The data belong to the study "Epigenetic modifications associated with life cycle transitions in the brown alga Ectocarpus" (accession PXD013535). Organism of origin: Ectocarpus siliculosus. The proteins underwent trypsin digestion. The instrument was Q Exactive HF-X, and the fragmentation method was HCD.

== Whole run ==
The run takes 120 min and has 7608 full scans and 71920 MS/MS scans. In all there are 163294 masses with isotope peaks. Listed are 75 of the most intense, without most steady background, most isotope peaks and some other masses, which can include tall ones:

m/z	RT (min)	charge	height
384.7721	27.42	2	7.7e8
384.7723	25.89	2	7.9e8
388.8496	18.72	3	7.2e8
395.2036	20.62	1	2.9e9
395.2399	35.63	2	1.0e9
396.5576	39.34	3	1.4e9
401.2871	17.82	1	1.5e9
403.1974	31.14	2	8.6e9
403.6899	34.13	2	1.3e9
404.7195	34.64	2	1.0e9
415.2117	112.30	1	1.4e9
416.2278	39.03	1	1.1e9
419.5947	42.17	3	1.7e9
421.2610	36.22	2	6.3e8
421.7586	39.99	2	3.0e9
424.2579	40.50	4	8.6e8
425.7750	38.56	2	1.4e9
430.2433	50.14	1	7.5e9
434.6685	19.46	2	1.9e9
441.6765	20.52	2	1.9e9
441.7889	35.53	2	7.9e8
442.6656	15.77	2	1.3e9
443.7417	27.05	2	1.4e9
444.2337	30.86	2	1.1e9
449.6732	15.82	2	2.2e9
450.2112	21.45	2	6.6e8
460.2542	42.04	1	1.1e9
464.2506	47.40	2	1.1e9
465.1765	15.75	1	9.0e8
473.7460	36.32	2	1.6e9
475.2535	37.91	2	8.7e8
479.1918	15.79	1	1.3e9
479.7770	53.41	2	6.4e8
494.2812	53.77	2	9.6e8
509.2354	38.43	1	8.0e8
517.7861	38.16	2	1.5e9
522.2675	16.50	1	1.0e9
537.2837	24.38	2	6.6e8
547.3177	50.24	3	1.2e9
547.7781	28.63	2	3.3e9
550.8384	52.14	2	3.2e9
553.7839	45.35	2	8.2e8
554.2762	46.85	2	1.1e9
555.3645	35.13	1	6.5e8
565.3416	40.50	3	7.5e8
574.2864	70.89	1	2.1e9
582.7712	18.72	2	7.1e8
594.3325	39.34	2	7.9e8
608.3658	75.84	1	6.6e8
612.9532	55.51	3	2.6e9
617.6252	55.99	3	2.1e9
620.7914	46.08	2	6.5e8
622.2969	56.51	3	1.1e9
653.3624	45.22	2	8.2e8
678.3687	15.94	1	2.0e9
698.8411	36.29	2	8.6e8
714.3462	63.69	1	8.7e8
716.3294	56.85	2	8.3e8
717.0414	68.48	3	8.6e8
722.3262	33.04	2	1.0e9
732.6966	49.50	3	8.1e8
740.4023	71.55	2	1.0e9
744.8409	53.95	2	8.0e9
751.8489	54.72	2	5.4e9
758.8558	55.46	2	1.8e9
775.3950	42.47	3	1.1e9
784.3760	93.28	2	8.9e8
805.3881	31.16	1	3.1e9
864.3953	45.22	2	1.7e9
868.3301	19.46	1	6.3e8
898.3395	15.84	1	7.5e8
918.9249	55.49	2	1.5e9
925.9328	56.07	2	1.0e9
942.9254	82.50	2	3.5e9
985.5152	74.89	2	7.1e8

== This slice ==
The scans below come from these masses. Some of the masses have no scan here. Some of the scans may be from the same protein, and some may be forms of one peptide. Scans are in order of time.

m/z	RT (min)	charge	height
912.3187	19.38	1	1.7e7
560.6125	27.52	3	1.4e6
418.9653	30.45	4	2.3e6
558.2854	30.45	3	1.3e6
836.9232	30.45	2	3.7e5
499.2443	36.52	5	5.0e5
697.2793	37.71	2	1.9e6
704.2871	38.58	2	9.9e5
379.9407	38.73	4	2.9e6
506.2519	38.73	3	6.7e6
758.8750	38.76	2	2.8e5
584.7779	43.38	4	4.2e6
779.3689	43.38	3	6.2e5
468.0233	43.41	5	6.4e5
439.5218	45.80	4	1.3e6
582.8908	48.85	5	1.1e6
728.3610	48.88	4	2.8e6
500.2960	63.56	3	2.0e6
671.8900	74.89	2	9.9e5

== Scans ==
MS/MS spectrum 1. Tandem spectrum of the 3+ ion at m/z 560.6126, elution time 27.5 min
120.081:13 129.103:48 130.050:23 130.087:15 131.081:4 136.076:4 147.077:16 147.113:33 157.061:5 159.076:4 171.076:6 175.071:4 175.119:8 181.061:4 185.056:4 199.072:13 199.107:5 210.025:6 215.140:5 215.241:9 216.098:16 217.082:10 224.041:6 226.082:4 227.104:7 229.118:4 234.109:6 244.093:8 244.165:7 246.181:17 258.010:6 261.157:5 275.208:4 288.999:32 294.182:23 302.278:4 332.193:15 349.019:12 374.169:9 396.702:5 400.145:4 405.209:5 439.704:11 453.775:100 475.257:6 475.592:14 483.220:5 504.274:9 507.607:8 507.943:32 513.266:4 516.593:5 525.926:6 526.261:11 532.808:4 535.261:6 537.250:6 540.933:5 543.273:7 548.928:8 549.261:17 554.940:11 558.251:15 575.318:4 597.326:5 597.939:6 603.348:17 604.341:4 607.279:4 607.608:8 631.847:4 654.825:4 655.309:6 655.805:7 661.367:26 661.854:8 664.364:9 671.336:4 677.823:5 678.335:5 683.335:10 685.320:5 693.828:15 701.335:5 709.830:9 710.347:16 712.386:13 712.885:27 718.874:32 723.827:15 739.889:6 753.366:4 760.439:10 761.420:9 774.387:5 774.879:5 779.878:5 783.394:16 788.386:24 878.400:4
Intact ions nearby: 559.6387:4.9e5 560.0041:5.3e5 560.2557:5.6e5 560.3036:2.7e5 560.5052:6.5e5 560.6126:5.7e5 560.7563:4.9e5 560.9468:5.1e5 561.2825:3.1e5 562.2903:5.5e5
Proposed peptides:
- NENEETKR[+14.0157]ELEFK (confidence 55%)
- NENEETK[+14.0157]RELEFK (confidence 40%)
The peaks do not settle the modification site.
Ions assigned, taking the likeliest candidate: 120.081 -> immonium F, 129.103 -> y1-H2O, 130.087 -> y1-NH3, 147.113 -> y1, 216.098 -> a2, 226.082 -> b2-H2O, 244.093 -> b2, 294.182 -> y2, 405.209 -> y3-H2O, 532.808 -> y8++, 554.940 -> parent-NH3+++, 597.326 -> y9++, 661.854 -> y10++, 685.320 -> b11-NH3++, 693.828 -> b11++, 718.874 -> y11++, 774.387 -> y12-H2O++, 774.879 -> y12-NH3++, 783.394 -> y12++

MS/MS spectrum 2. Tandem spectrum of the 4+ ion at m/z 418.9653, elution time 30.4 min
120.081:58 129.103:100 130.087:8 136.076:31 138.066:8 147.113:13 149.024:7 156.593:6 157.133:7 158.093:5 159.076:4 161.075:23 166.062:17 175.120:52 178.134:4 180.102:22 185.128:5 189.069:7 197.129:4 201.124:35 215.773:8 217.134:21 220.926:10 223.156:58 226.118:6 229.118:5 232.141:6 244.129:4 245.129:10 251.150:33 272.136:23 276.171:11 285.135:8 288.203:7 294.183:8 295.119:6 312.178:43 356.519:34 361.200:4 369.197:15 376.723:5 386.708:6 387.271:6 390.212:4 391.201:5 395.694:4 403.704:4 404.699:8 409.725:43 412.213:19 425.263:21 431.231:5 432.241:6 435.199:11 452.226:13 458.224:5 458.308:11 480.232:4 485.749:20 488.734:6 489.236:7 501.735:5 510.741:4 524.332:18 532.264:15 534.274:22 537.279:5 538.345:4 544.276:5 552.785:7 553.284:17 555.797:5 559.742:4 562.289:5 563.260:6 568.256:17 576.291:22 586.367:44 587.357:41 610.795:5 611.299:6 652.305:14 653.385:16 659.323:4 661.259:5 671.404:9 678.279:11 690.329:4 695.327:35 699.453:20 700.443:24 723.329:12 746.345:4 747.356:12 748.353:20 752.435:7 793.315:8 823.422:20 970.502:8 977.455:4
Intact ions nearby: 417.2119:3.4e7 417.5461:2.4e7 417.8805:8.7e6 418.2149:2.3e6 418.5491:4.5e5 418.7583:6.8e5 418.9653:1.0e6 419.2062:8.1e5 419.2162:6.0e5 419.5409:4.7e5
Proposed peptides:
- RDYQDDKVDIIHR (confidence 99%)
Ions assigned: 136.076 -> immonium Y, 156.593 -> y2++, 158.093 -> y1-NH3, 175.120 -> y1, 272.136 -> b2, 294.183 -> y7+++, 312.178 -> y2, 376.723 -> y6++, 425.263 -> y3, 435.199 -> b3, 458.224 -> internal DDKV, 501.735 -> b8-H2O++, 510.741 -> b8++, 538.345 -> y4, 555.797 -> y9++, 559.742 -> b9-NH3++, 563.260 -> b4, 568.256 -> b9++, 661.259 -> b5-NH3, 678.279 -> b5, 752.435 -> y6, 793.315 -> b6
Further peaks fit a co-eluting peptide: GMPFKYYHGR (3+), giving 189.069 -> b2, 232.141 -> y2, 369.197 -> y3, 532.264 -> y4, 695.327 -> y5, 823.422 -> y6

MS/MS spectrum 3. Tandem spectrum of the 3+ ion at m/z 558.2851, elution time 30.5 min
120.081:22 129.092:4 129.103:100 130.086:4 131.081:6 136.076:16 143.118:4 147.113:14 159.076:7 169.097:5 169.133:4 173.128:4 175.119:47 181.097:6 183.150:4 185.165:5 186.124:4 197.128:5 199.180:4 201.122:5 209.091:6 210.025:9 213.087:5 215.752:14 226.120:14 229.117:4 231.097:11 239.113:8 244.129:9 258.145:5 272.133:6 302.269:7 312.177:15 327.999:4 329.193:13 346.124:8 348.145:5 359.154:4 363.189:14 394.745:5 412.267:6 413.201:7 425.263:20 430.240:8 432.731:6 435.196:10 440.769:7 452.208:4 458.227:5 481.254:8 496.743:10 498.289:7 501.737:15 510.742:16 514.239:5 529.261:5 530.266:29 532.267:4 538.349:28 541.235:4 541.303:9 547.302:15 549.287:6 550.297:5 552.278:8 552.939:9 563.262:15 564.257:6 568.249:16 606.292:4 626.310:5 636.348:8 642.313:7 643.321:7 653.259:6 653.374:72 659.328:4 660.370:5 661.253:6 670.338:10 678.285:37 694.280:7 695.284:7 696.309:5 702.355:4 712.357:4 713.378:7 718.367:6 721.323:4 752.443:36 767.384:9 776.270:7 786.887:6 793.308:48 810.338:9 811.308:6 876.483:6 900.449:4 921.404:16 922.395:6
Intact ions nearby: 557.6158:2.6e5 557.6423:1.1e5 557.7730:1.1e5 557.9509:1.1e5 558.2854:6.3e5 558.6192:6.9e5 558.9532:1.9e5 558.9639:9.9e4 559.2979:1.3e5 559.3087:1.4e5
Same neutral mass as scan 2, in a different charge state and at about the same time. The peaks in common include scan 2's b6, b8++, b9++, y1, y2, y3, y4 and y6.
Proposed peptides:
- RDYQDDKVDIIHR (confidence 99%)
Ions assigned: 136.076 -> immonium Y, 175.119 -> y1, 201.122 -> internal DI-CO, 229.117 -> internal DI, 244.129 -> internal DK, 272.133 -> b2, 312.177 -> y2, 359.154 -> internal DDK, 425.263 -> y3, 435.196 -> b3, 440.769 -> y7++, 452.208 -> b7-H2O++, 458.227 -> internal DDKV, 498.289 -> y8++, 501.737 -> b8-H2O++, 510.742 -> b8++, 538.349 -> y4, 552.278 -> parent-H2O+++, 563.262 -> b4, 568.249 -> b9++, 636.348 -> y5-NH3, 653.374 -> y5, 661.253 -> b5-NH3, 678.285 -> b5, 752.443 -> y6, 776.270 -> b6-NH3, 793.308 -> b6, 921.404 -> b7

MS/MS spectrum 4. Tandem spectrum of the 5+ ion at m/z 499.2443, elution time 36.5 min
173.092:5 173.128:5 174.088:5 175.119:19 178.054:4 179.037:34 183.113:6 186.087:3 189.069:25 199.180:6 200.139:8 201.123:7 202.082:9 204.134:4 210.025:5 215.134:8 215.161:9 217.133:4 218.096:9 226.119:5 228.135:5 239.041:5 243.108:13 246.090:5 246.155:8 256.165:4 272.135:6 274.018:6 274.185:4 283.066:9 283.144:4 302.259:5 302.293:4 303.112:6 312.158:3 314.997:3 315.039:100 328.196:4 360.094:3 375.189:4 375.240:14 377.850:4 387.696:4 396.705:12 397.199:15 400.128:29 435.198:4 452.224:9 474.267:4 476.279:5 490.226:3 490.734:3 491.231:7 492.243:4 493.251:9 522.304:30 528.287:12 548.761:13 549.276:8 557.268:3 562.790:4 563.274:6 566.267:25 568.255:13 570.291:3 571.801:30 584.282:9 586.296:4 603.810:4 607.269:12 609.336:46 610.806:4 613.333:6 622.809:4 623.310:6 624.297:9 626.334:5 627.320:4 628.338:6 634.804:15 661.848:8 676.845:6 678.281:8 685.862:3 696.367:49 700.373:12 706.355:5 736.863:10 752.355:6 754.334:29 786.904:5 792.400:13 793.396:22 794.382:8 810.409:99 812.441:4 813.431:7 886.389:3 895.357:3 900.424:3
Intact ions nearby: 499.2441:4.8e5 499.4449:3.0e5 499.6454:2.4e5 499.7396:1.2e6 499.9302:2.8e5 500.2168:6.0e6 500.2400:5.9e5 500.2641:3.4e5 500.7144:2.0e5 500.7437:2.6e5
Compared with scan 3, the neutral mass is about 819.35 Da heavier. Shared peaks include that scan's b2, b3, b5, b9++ and y1.
Proposed peptides:
- RDYQDDKVDIIHRYNADEAR (confidence 90%)
Ions assigned: 175.119 -> y1, 246.155 -> y2, 272.135 -> b2, 377.850 -> y9+++, 435.198 -> b3, 490.226 -> y4, 557.268 -> y9-H2O++, 566.267 -> y9++, 568.255 -> b9++, 622.809 -> y10++, 623.310 -> y10++ isotope, 678.281 -> b5, 736.863 -> y12++
Further peaks fit a co-eluting peptide: GMNSSFTVR (2+), giving 189.069 -> b2, 274.185 -> y2, 303.112 -> b3, 522.304 -> y4, 609.336 -> y5, 696.367 -> y6, 810.409 -> y7

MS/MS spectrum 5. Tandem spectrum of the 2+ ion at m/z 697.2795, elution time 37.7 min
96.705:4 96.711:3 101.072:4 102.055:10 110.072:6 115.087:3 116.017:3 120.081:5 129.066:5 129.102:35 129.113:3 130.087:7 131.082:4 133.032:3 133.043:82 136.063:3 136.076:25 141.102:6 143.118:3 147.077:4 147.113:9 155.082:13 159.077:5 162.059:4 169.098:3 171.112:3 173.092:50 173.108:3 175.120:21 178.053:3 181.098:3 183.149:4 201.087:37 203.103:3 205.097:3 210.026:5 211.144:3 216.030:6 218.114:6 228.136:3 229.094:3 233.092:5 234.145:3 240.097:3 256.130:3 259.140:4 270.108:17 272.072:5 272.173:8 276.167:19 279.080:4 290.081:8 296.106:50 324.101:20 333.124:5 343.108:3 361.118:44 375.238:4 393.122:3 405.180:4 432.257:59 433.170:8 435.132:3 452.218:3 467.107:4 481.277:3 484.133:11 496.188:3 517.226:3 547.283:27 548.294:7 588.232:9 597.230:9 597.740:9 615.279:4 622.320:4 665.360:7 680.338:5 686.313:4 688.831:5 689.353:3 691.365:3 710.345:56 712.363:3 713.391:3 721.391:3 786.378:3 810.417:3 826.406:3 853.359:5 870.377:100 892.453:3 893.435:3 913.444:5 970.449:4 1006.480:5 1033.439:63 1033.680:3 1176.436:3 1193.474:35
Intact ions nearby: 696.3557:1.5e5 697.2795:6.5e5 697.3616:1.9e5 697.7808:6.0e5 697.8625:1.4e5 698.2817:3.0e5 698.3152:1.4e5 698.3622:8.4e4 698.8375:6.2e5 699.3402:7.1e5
Proposed peptides:
- AEC[+57.0215]YC[+57.0215]YDGVTR (confidence 99%)
Ions assigned: 102.055 -> immonium E, 129.113 -> immonium R, 133.043 -> immonium C(cam), 136.076 -> immonium Y, 173.092 -> a2, 175.120 -> y1, 201.087 -> b2, 259.140 -> y2-NH3, 272.072 -> internal EC[+57.0215]-H2O, 276.167 -> y2, 290.081 -> internal EC[+57.0215], 296.106 -> internal C[+57.0215]Y-CO, 324.101 -> internal C[+57.0215]Y, 333.124 -> a3, 343.108 -> b3-H2O, 361.118 -> b3, 375.238 -> y3, 432.257 -> y4, 484.133 -> internal C[+57.0215]YC[+57.0215], 517.226 -> y8++, 547.283 -> y5, 588.232 -> y9-H2O++, 710.345 -> y6, 853.359 -> y7-NH3, 870.377 -> y7, 1033.439 -> y8, 1176.436 -> y9-NH3, 1193.474 -> y9

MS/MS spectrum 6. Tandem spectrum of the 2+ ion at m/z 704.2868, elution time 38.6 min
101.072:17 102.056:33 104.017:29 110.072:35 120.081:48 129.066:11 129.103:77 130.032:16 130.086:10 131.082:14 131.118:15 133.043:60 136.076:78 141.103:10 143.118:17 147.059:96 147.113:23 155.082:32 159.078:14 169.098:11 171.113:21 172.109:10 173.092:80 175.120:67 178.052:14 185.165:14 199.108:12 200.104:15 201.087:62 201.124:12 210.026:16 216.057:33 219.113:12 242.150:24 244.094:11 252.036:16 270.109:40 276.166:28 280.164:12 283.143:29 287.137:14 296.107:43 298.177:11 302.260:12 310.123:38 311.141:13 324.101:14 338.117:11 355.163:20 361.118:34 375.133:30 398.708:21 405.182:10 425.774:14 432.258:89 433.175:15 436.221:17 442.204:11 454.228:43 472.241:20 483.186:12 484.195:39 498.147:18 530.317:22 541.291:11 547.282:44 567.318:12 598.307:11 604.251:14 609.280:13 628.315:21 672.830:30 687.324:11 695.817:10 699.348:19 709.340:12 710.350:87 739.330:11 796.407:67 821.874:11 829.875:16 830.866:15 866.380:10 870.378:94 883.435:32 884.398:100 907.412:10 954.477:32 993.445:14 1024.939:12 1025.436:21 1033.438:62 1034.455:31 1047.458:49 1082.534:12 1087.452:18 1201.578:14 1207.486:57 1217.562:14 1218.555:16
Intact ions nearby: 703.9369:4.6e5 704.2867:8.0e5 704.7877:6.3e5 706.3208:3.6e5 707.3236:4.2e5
Against scan 5, this peptide measures about 14.01 Da heavier. The peaks in common include scan 5's b2, b3, y1, y2, y4, y5 and y6. Shifted by that mass: that scan's y7 to 884.398, y8 to 1047.458, y9 to 1207.486.
Proposed peptides:
- AEC[+57.0215]YC[+71.0371]YDGVTR (confidence 90%)
Ions assigned: 102.056 -> immonium E, 133.043 -> immonium C(cam), 136.076 -> immonium Y, 173.092 -> a2, 175.120 -> y1, 201.087 -> b2, 276.166 -> y2, 361.118 -> b3, 432.258 -> y4, 498.147 -> internal C[+57.0215]YC[+71.0371], 547.282 -> y5, 604.251 -> y9++, 710.350 -> y6, 866.380 -> y7-H2O, 884.398 -> y7, 1047.458 -> y8, 1207.486 -> y9

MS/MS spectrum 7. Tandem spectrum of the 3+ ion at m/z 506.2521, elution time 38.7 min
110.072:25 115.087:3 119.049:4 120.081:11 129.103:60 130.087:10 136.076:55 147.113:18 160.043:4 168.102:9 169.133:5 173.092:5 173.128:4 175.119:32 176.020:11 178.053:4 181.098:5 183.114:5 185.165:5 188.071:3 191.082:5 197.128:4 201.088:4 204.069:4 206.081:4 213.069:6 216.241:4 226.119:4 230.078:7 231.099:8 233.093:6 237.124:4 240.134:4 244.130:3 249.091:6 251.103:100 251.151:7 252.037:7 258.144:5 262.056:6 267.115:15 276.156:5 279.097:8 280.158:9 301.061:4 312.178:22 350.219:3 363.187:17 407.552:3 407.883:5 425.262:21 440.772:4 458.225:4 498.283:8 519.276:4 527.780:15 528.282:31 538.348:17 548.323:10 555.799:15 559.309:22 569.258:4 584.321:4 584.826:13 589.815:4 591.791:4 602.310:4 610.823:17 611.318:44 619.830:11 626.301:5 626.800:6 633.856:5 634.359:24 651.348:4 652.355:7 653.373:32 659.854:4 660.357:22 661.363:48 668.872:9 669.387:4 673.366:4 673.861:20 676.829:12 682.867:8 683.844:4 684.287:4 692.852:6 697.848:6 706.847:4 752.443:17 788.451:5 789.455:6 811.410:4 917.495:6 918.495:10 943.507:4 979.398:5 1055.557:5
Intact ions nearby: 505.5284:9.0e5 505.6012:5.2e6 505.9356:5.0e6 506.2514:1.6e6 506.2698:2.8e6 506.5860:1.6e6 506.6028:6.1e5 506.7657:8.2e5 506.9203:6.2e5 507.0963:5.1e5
Compared with scan 2, this peptide measures about 156.10 Da lighter. Shared peaks include that scan's y1, y2, y3, y4, y6 and y9++. Shifted by that mass: scan 2's b3 to 279.097 (b2 here).
Proposed peptides:
- DYQDDKVDIIHR (confidence 99%)
Ions assigned: 110.072 -> immonium H, 136.076 -> immonium Y, 175.119 -> y1, 251.103 -> a2, 279.097 -> b2, 312.178 -> y2, 425.262 -> y3, 440.772 -> y7++, 458.225 -> internal DDKV, 498.283 -> y8++, 538.348 -> y4, 555.799 -> y9++, 610.823 -> y10-H2O++, 611.318 -> y10-NH3++, 619.830 -> y10++, 653.373 -> y5, 692.852 -> y11-NH3++, 752.443 -> y6, 979.398 -> b8

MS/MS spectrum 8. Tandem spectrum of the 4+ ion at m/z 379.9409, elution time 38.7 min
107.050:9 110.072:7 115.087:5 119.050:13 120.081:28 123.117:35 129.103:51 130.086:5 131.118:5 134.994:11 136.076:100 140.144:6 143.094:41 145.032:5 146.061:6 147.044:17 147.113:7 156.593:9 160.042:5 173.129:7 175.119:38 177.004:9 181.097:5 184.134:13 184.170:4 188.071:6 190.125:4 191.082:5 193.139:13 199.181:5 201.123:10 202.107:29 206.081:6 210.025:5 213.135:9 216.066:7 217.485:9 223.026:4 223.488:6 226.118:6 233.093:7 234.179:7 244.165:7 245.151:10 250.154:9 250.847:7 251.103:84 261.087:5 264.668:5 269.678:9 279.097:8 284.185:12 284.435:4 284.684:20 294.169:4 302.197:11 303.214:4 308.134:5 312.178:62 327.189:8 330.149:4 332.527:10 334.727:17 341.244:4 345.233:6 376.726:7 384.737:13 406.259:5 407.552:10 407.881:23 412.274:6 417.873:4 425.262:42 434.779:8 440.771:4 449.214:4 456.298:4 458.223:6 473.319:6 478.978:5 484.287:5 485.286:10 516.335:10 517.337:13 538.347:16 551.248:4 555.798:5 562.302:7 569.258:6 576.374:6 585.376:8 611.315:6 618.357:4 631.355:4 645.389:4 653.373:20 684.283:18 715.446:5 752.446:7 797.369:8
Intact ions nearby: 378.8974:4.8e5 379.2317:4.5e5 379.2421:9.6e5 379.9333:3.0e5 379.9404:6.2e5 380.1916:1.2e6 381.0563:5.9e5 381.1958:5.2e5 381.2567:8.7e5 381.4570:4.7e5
Same neutral mass as scan 7, in a different charge state and at about the same time. The peaks in common include scan 7's y1, y2, y3, y4, y5, y6, y7++ and y9++.
Proposed peptides:
- DYQDDKVDIIHR (confidence 99%)
Ions assigned: 110.072 -> immonium H, 136.076 -> immonium Y, 156.593 -> y2++, 175.119 -> y1, 213.135 -> y3++, 251.103 -> a2, 261.087 -> b2-H2O, 269.678 -> y4++, 279.097 -> b2, 294.169 -> y2-H2O, 312.178 -> y2, 327.189 -> y5++, 332.527 -> y8+++, 376.726 -> y6++, 425.262 -> y3, 440.771 -> y7++, 458.223 -> internal DDKV, 538.347 -> y4, 555.798 -> y9++, 611.315 -> y10-NH3++, 653.373 -> y5, 752.446 -> y6

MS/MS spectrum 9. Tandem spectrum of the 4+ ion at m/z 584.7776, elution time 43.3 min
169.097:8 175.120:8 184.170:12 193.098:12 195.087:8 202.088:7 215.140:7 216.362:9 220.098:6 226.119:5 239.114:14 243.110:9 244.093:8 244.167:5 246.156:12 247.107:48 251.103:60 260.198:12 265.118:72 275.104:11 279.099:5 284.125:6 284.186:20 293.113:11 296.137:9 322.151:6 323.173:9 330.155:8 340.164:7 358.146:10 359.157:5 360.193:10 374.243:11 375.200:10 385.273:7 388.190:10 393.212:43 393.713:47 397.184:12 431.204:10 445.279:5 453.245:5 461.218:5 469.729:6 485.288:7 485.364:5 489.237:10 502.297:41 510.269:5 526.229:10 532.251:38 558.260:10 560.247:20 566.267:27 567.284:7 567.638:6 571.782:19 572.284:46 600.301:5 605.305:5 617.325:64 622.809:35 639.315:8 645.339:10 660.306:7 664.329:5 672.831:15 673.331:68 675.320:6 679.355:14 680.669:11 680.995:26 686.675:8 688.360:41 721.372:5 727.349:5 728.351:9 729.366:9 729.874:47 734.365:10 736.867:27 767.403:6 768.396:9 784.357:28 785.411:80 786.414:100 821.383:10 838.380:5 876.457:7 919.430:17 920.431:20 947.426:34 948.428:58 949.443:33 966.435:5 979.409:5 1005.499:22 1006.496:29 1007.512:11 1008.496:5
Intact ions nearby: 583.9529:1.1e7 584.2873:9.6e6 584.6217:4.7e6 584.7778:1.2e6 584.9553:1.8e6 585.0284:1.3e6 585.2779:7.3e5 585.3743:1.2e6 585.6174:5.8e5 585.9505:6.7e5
Against scan 4, the neutral mass is about 156.10 Da lighter. Shared peaks include that scan's y1, y2, y9++, y10++ and y12++. Shifted by that mass: that scan's b3 to 279.099 (b2 here).
Proposed peptides:
- DYQDDKVDIIHRYNADEAR (confidence 99%)
Ions assigned: 175.120 -> y1, 246.156 -> y2, 251.103 -> a2, 279.099 -> b2, 375.200 -> y3, 453.245 -> y11+++, 566.267 -> y9++, 622.809 -> y10++, 679.355 -> y11++, 686.675 -> y17+++, 728.351 -> y12-NH3++, 736.867 -> y12++, 786.414 -> y13++, 838.380 -> y7, 979.409 -> b8

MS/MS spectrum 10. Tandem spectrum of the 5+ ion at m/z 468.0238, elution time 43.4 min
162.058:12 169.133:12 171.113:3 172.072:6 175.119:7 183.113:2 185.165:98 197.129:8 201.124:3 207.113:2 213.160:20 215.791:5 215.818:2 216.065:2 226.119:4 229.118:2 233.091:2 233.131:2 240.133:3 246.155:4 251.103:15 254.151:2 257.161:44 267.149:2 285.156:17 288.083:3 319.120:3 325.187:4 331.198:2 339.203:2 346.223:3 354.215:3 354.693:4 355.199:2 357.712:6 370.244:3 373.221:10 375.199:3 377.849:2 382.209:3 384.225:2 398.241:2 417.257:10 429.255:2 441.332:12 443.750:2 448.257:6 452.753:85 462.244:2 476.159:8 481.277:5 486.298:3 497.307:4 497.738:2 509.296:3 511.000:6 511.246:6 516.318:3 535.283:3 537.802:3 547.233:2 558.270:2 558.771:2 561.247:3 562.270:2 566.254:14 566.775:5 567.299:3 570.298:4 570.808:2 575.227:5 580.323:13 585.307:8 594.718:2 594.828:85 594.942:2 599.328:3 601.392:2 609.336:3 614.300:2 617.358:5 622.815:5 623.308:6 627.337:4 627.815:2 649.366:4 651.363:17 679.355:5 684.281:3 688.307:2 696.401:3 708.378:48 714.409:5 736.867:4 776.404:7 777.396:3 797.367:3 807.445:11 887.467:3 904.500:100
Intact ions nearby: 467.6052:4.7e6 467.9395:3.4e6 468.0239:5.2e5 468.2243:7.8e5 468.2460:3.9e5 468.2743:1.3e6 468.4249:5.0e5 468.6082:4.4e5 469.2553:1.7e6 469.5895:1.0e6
The same neutral mass as scan 9, at another charge and at about the same time. The peaks in common include scan 9's y1, y2, y3, y10++, y11++ and y12++.
Proposed peptides:
- DYQDDKVDIIHRYNADEAR (confidence 90%)
Ions assigned: 175.119 -> y1, 246.155 -> y2, 251.103 -> a2, 375.199 -> y3, 377.849 -> y9+++, 497.738 -> y8++, 567.299 -> y14+++, 614.300 -> y10-NH3++, 622.815 -> y10++, 679.355 -> y11++, 736.867 -> y12++, 777.396 -> y13-H2O++
Further peaks fit a co-eluting peptide: VIGGGLPVGAYGGRK (3+), giving 213.160 -> b2, 384.225 -> b5, 417.257 -> y4, 497.307 -> b6, 580.323 -> y5, 708.378 -> y7, 807.445 -> y8, 904.500 -> y9

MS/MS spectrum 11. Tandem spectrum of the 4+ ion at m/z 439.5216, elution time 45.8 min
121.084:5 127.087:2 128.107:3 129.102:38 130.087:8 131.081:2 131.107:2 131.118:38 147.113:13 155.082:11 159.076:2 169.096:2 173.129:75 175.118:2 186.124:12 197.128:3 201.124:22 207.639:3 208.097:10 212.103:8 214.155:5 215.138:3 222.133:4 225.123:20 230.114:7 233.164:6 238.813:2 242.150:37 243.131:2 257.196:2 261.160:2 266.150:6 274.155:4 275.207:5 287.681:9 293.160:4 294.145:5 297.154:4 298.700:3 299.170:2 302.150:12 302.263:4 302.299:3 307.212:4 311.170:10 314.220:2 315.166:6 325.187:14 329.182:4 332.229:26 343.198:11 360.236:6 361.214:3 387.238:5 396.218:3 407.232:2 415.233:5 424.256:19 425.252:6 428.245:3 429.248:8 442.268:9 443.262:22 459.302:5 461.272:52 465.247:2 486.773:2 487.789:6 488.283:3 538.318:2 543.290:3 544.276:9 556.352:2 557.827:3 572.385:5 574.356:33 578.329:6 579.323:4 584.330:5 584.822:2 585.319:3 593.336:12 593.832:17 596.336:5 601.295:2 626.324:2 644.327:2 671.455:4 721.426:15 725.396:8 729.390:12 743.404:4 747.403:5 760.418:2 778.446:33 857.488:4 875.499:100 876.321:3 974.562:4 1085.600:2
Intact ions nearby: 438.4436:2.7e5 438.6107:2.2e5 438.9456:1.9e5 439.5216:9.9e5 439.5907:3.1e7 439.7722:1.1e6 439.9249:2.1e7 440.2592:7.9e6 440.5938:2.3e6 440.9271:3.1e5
Proposed peptides:
- KKVWVSAGDIVLVGKR (confidence 90%)
Ions assigned: 129.102 -> b2++, 175.118 -> y1, 257.196 -> b2, 360.236 -> y3, 459.302 -> y4, 557.827 -> y11++, 572.385 -> y5, 671.455 -> y6
Further peaks fit a co-eluting peptide: LQTVPGFIEGKK (3+), giving 147.113 -> y1, 242.150 -> b2, 275.207 -> y2, 332.229 -> y3, 343.198 -> b3, 461.272 -> y4, 574.356 -> y5, 596.336 -> b6, 721.426 -> y6, 743.404 -> b7, 778.446 -> y7, 875.499 -> y8, 974.562 -> y9

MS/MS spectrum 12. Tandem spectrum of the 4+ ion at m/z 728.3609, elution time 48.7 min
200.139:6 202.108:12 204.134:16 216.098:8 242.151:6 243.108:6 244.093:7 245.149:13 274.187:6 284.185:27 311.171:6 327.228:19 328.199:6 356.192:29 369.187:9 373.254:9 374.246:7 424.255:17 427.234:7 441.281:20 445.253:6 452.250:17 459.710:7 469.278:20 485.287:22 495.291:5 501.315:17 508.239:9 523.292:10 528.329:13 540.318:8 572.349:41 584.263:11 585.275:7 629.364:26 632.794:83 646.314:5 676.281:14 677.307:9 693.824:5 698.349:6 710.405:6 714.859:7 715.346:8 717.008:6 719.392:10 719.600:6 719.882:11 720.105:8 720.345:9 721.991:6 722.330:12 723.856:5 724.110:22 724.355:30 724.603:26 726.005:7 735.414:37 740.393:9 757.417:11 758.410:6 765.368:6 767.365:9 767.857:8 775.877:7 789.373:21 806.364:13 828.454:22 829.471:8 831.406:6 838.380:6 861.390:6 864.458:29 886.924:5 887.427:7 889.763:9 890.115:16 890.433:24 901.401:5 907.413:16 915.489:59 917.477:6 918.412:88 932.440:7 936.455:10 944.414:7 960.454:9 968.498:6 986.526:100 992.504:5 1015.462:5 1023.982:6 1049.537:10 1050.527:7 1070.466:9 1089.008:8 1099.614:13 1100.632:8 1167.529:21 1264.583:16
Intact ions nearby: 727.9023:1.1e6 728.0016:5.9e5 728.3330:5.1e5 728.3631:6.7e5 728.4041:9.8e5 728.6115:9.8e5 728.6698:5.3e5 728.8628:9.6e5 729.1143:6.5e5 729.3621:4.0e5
Proposed peptides:
- NENEETKR[+14.0157]ELEFKEAGQEYAQVVR (confidence 55%)
- NENEETK[+14.0157]RELEFKEAGQEYAQVVR (confidence 40%)
The peaks do not settle the modification site.
Ions assigned, taking the likeliest candidate: 216.098 -> a2, 244.093 -> b2, 274.187 -> y2, 373.254 -> y3, 501.315 -> y4, 508.239 -> b8++, 572.349 -> y5, 693.824 -> b11++, 723.856 -> parent-H2O++++, 724.110 -> parent-NH3++++, 724.355 -> parent-NH3++++ isotope, 724.603 -> parent-NH3++++ 2nd isotope, 726.005 -> b18+++, 735.414 -> y6, 767.365 -> b12++, 831.406 -> b13++, 864.458 -> y7, 886.924 -> b14-H2O++, 887.427 -> b14-NH3++, 992.504 -> y8, 1015.462 -> b8, 1023.982 -> b17++, 1049.537 -> y9
Further peaks fit a co-eluting peptide: LGANIASAQGPTGLGK (2+), giving 204.134 -> y2, 242.151 -> b3, 356.192 -> b4, 469.278 -> b5, 629.364 -> y7, 757.417 -> y8, 828.454 -> y9, 915.489 -> y10, 986.526 -> y11

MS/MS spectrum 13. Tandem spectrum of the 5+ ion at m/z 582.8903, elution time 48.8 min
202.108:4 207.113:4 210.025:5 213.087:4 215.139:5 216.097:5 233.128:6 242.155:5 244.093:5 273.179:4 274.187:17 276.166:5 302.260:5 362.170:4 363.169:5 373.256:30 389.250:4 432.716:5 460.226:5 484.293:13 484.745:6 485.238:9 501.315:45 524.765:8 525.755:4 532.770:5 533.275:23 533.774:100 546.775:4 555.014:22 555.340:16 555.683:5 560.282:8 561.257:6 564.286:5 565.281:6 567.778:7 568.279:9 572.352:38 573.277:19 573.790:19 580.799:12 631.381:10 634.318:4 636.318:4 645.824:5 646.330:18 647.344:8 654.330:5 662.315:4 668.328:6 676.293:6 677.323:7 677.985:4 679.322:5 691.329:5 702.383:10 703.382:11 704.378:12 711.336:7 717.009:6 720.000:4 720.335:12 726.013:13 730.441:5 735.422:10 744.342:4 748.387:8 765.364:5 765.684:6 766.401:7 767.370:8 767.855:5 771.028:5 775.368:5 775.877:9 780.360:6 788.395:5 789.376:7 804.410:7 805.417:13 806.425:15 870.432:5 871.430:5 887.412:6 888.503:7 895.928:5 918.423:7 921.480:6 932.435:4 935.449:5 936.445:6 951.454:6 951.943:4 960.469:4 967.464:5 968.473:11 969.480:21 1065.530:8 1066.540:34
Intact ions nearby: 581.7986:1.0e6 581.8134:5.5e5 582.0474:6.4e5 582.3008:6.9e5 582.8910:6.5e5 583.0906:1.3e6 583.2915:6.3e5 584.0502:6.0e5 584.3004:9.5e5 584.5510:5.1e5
Proposed peptides:
- NENEETKR[+14.0157]ELEFKEAGQEYAQVVR (confidence 45%)
- NENEETK[+14.0157]RELEFKEAGQEYAQVVR (confidence 35%)
- NENEETKRELEFK[+14.0157]EAGQEYAQVVR (confidence 15%)
The peaks do not settle the modification site.
Ions assigned, taking the likeliest candidate: 216.097 -> a2, 244.093 -> b2, 274.187 -> y2, 363.169 -> internal YAQ, 373.256 -> y3, 484.293 -> y4-NH3, 501.315 -> y4, 572.352 -> y5, 726.013 -> b18+++, 735.422 -> y6, 767.370 -> b12++, 780.360 -> b19+++, 887.412 -> b14-NH3++, 895.928 -> b14++, 951.454 -> b16-NH3++

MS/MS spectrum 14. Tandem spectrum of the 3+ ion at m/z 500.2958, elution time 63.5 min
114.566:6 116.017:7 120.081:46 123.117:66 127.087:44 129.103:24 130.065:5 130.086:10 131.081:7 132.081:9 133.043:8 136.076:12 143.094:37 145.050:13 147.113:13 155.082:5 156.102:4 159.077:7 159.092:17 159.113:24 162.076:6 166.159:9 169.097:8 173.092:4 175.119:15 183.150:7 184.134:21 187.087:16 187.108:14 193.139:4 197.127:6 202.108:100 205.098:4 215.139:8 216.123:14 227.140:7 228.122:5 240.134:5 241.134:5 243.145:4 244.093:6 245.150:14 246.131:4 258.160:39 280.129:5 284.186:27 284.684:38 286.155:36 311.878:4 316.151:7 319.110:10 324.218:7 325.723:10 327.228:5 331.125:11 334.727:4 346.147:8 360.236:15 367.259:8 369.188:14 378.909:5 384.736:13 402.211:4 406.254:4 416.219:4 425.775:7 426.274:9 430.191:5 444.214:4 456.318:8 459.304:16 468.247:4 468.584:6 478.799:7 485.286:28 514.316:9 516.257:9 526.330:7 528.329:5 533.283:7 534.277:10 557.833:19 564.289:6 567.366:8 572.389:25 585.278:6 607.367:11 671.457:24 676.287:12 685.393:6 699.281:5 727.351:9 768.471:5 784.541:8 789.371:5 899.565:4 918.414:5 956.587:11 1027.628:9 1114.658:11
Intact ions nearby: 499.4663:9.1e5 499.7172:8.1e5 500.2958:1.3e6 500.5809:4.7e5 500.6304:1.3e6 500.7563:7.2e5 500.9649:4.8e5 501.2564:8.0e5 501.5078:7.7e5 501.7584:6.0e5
Relative to scan 11, this peptide measures about 256.19 Da lighter. Recurring here: scan 11's y1, y3, y4, y5, y6 and y11++.
Proposed peptides:
- VWVSAGDIVLVGKR (confidence 99%)
Ions assigned: 159.092 -> immonium W, 175.119 -> y1, 244.093 -> internal AGD, 258.160 -> a2, 286.155 -> b2, 331.125 -> internal SAGD, 360.236 -> y3, 459.304 -> y4, 478.799 -> y9++, 514.316 -> y10++, 557.833 -> y11++, 572.389 -> y5, 607.367 -> y12++, 671.457 -> y6, 784.541 -> y7, 899.565 -> y8, 956.587 -> y9, 1027.628 -> y10, 1114.658 -> y11

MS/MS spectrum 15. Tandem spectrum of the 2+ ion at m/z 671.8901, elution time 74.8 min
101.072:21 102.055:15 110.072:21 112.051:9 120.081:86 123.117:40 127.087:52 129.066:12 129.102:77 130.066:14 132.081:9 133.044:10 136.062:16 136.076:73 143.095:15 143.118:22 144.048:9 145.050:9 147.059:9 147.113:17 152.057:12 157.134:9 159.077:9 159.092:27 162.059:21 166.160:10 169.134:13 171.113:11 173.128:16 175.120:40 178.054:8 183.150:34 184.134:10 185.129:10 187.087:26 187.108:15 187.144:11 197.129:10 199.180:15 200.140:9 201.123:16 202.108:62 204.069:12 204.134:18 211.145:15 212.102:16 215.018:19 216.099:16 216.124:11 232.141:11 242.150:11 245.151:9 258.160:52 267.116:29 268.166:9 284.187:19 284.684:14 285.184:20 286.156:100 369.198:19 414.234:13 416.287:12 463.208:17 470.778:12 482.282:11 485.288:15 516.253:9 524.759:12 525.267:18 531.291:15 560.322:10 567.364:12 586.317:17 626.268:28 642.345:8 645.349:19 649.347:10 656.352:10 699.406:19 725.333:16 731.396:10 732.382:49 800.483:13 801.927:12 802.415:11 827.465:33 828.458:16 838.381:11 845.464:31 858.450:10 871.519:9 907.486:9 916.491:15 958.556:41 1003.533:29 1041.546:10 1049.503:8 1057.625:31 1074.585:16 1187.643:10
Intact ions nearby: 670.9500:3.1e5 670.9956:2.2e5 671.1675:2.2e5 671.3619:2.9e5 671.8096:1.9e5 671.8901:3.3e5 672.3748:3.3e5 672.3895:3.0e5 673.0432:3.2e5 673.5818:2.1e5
Against scan 14, this peptide measures about 156.10 Da lighter. Recurring here: scan 14's b2. Shifted by that mass: scan 14's y3 to 204.134 (y2 here), y5 to 416.287 (y4 here), y9 to 800.483 (y8 here), y10 to 871.519 (y9 here), y11 to 958.556 (y10 here).
Proposed peptides:
- VWVSAGDIVLVGK (confidence 99%)
Ions assigned: 129.102 -> y1-H2O, 147.113 -> y1, 159.092 -> immonium W, 187.108 -> y2-NH3, 204.134 -> y2, 258.160 -> a2, 286.156 -> b2, 416.287 -> y4, 470.778 -> y10-H2O++, 800.483 -> y8, 871.519 -> y9, 958.556 -> y10, 1057.625 -> y11

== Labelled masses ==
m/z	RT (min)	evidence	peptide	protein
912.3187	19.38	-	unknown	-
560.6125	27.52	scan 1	NENEETKR[+14.0157]ELEFK (site uncertain)	EIF1
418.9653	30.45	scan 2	RDYQDDKVDIIHR	EIF1
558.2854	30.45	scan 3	RDYQDDKVDIIHR	EIF1
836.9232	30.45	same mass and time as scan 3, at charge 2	RDYQDDKVDIIHR	EIF1
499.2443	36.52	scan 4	RDYQDDKVDIIHRYNADEAR	EIF1
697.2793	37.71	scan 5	AEC[+57.0215]YC[+57.0215]YDGVTR	EIF1
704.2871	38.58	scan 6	AEC[+57.0215]YC[+71.0371]YDGVTR	EIF1
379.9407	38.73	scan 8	DYQDDKVDIIHR	EIF1
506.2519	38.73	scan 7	DYQDDKVDIIHR	EIF1
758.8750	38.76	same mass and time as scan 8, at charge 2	DYQDDKVDIIHR	EIF1
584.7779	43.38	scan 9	DYQDDKVDIIHRYNADEAR	EIF1
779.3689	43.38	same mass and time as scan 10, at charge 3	DYQDDKVDIIHRYNADEAR	EIF1
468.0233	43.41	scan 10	DYQDDKVDIIHRYNADEAR	EIF1
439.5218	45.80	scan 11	KKVWVSAGDIVLVGKR	EIF1
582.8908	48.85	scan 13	NENEETKR[+14.0157]ELEFKEAGQEYAQVVR (site uncertain)	EIF1
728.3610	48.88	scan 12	NENEETKR[+14.0157]ELEFKEAGQEYAQVVR (site uncertain)	EIF1
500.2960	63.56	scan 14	VWVSAGDIVLVGKR	EIF1
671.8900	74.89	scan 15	VWVSAGDIVLVGK	EIF1

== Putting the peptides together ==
- Scans 1, 2, 3, 4, 5, 6, 7, 8, 9, 10, 11, 12, 13, 14 and 15: 10 peptides of Eukaryotic translation initiation factor 4C (EIF1, D7FLZ6). These scans cover residues 17-40, 47-57 and 67-101 of its 140 residues.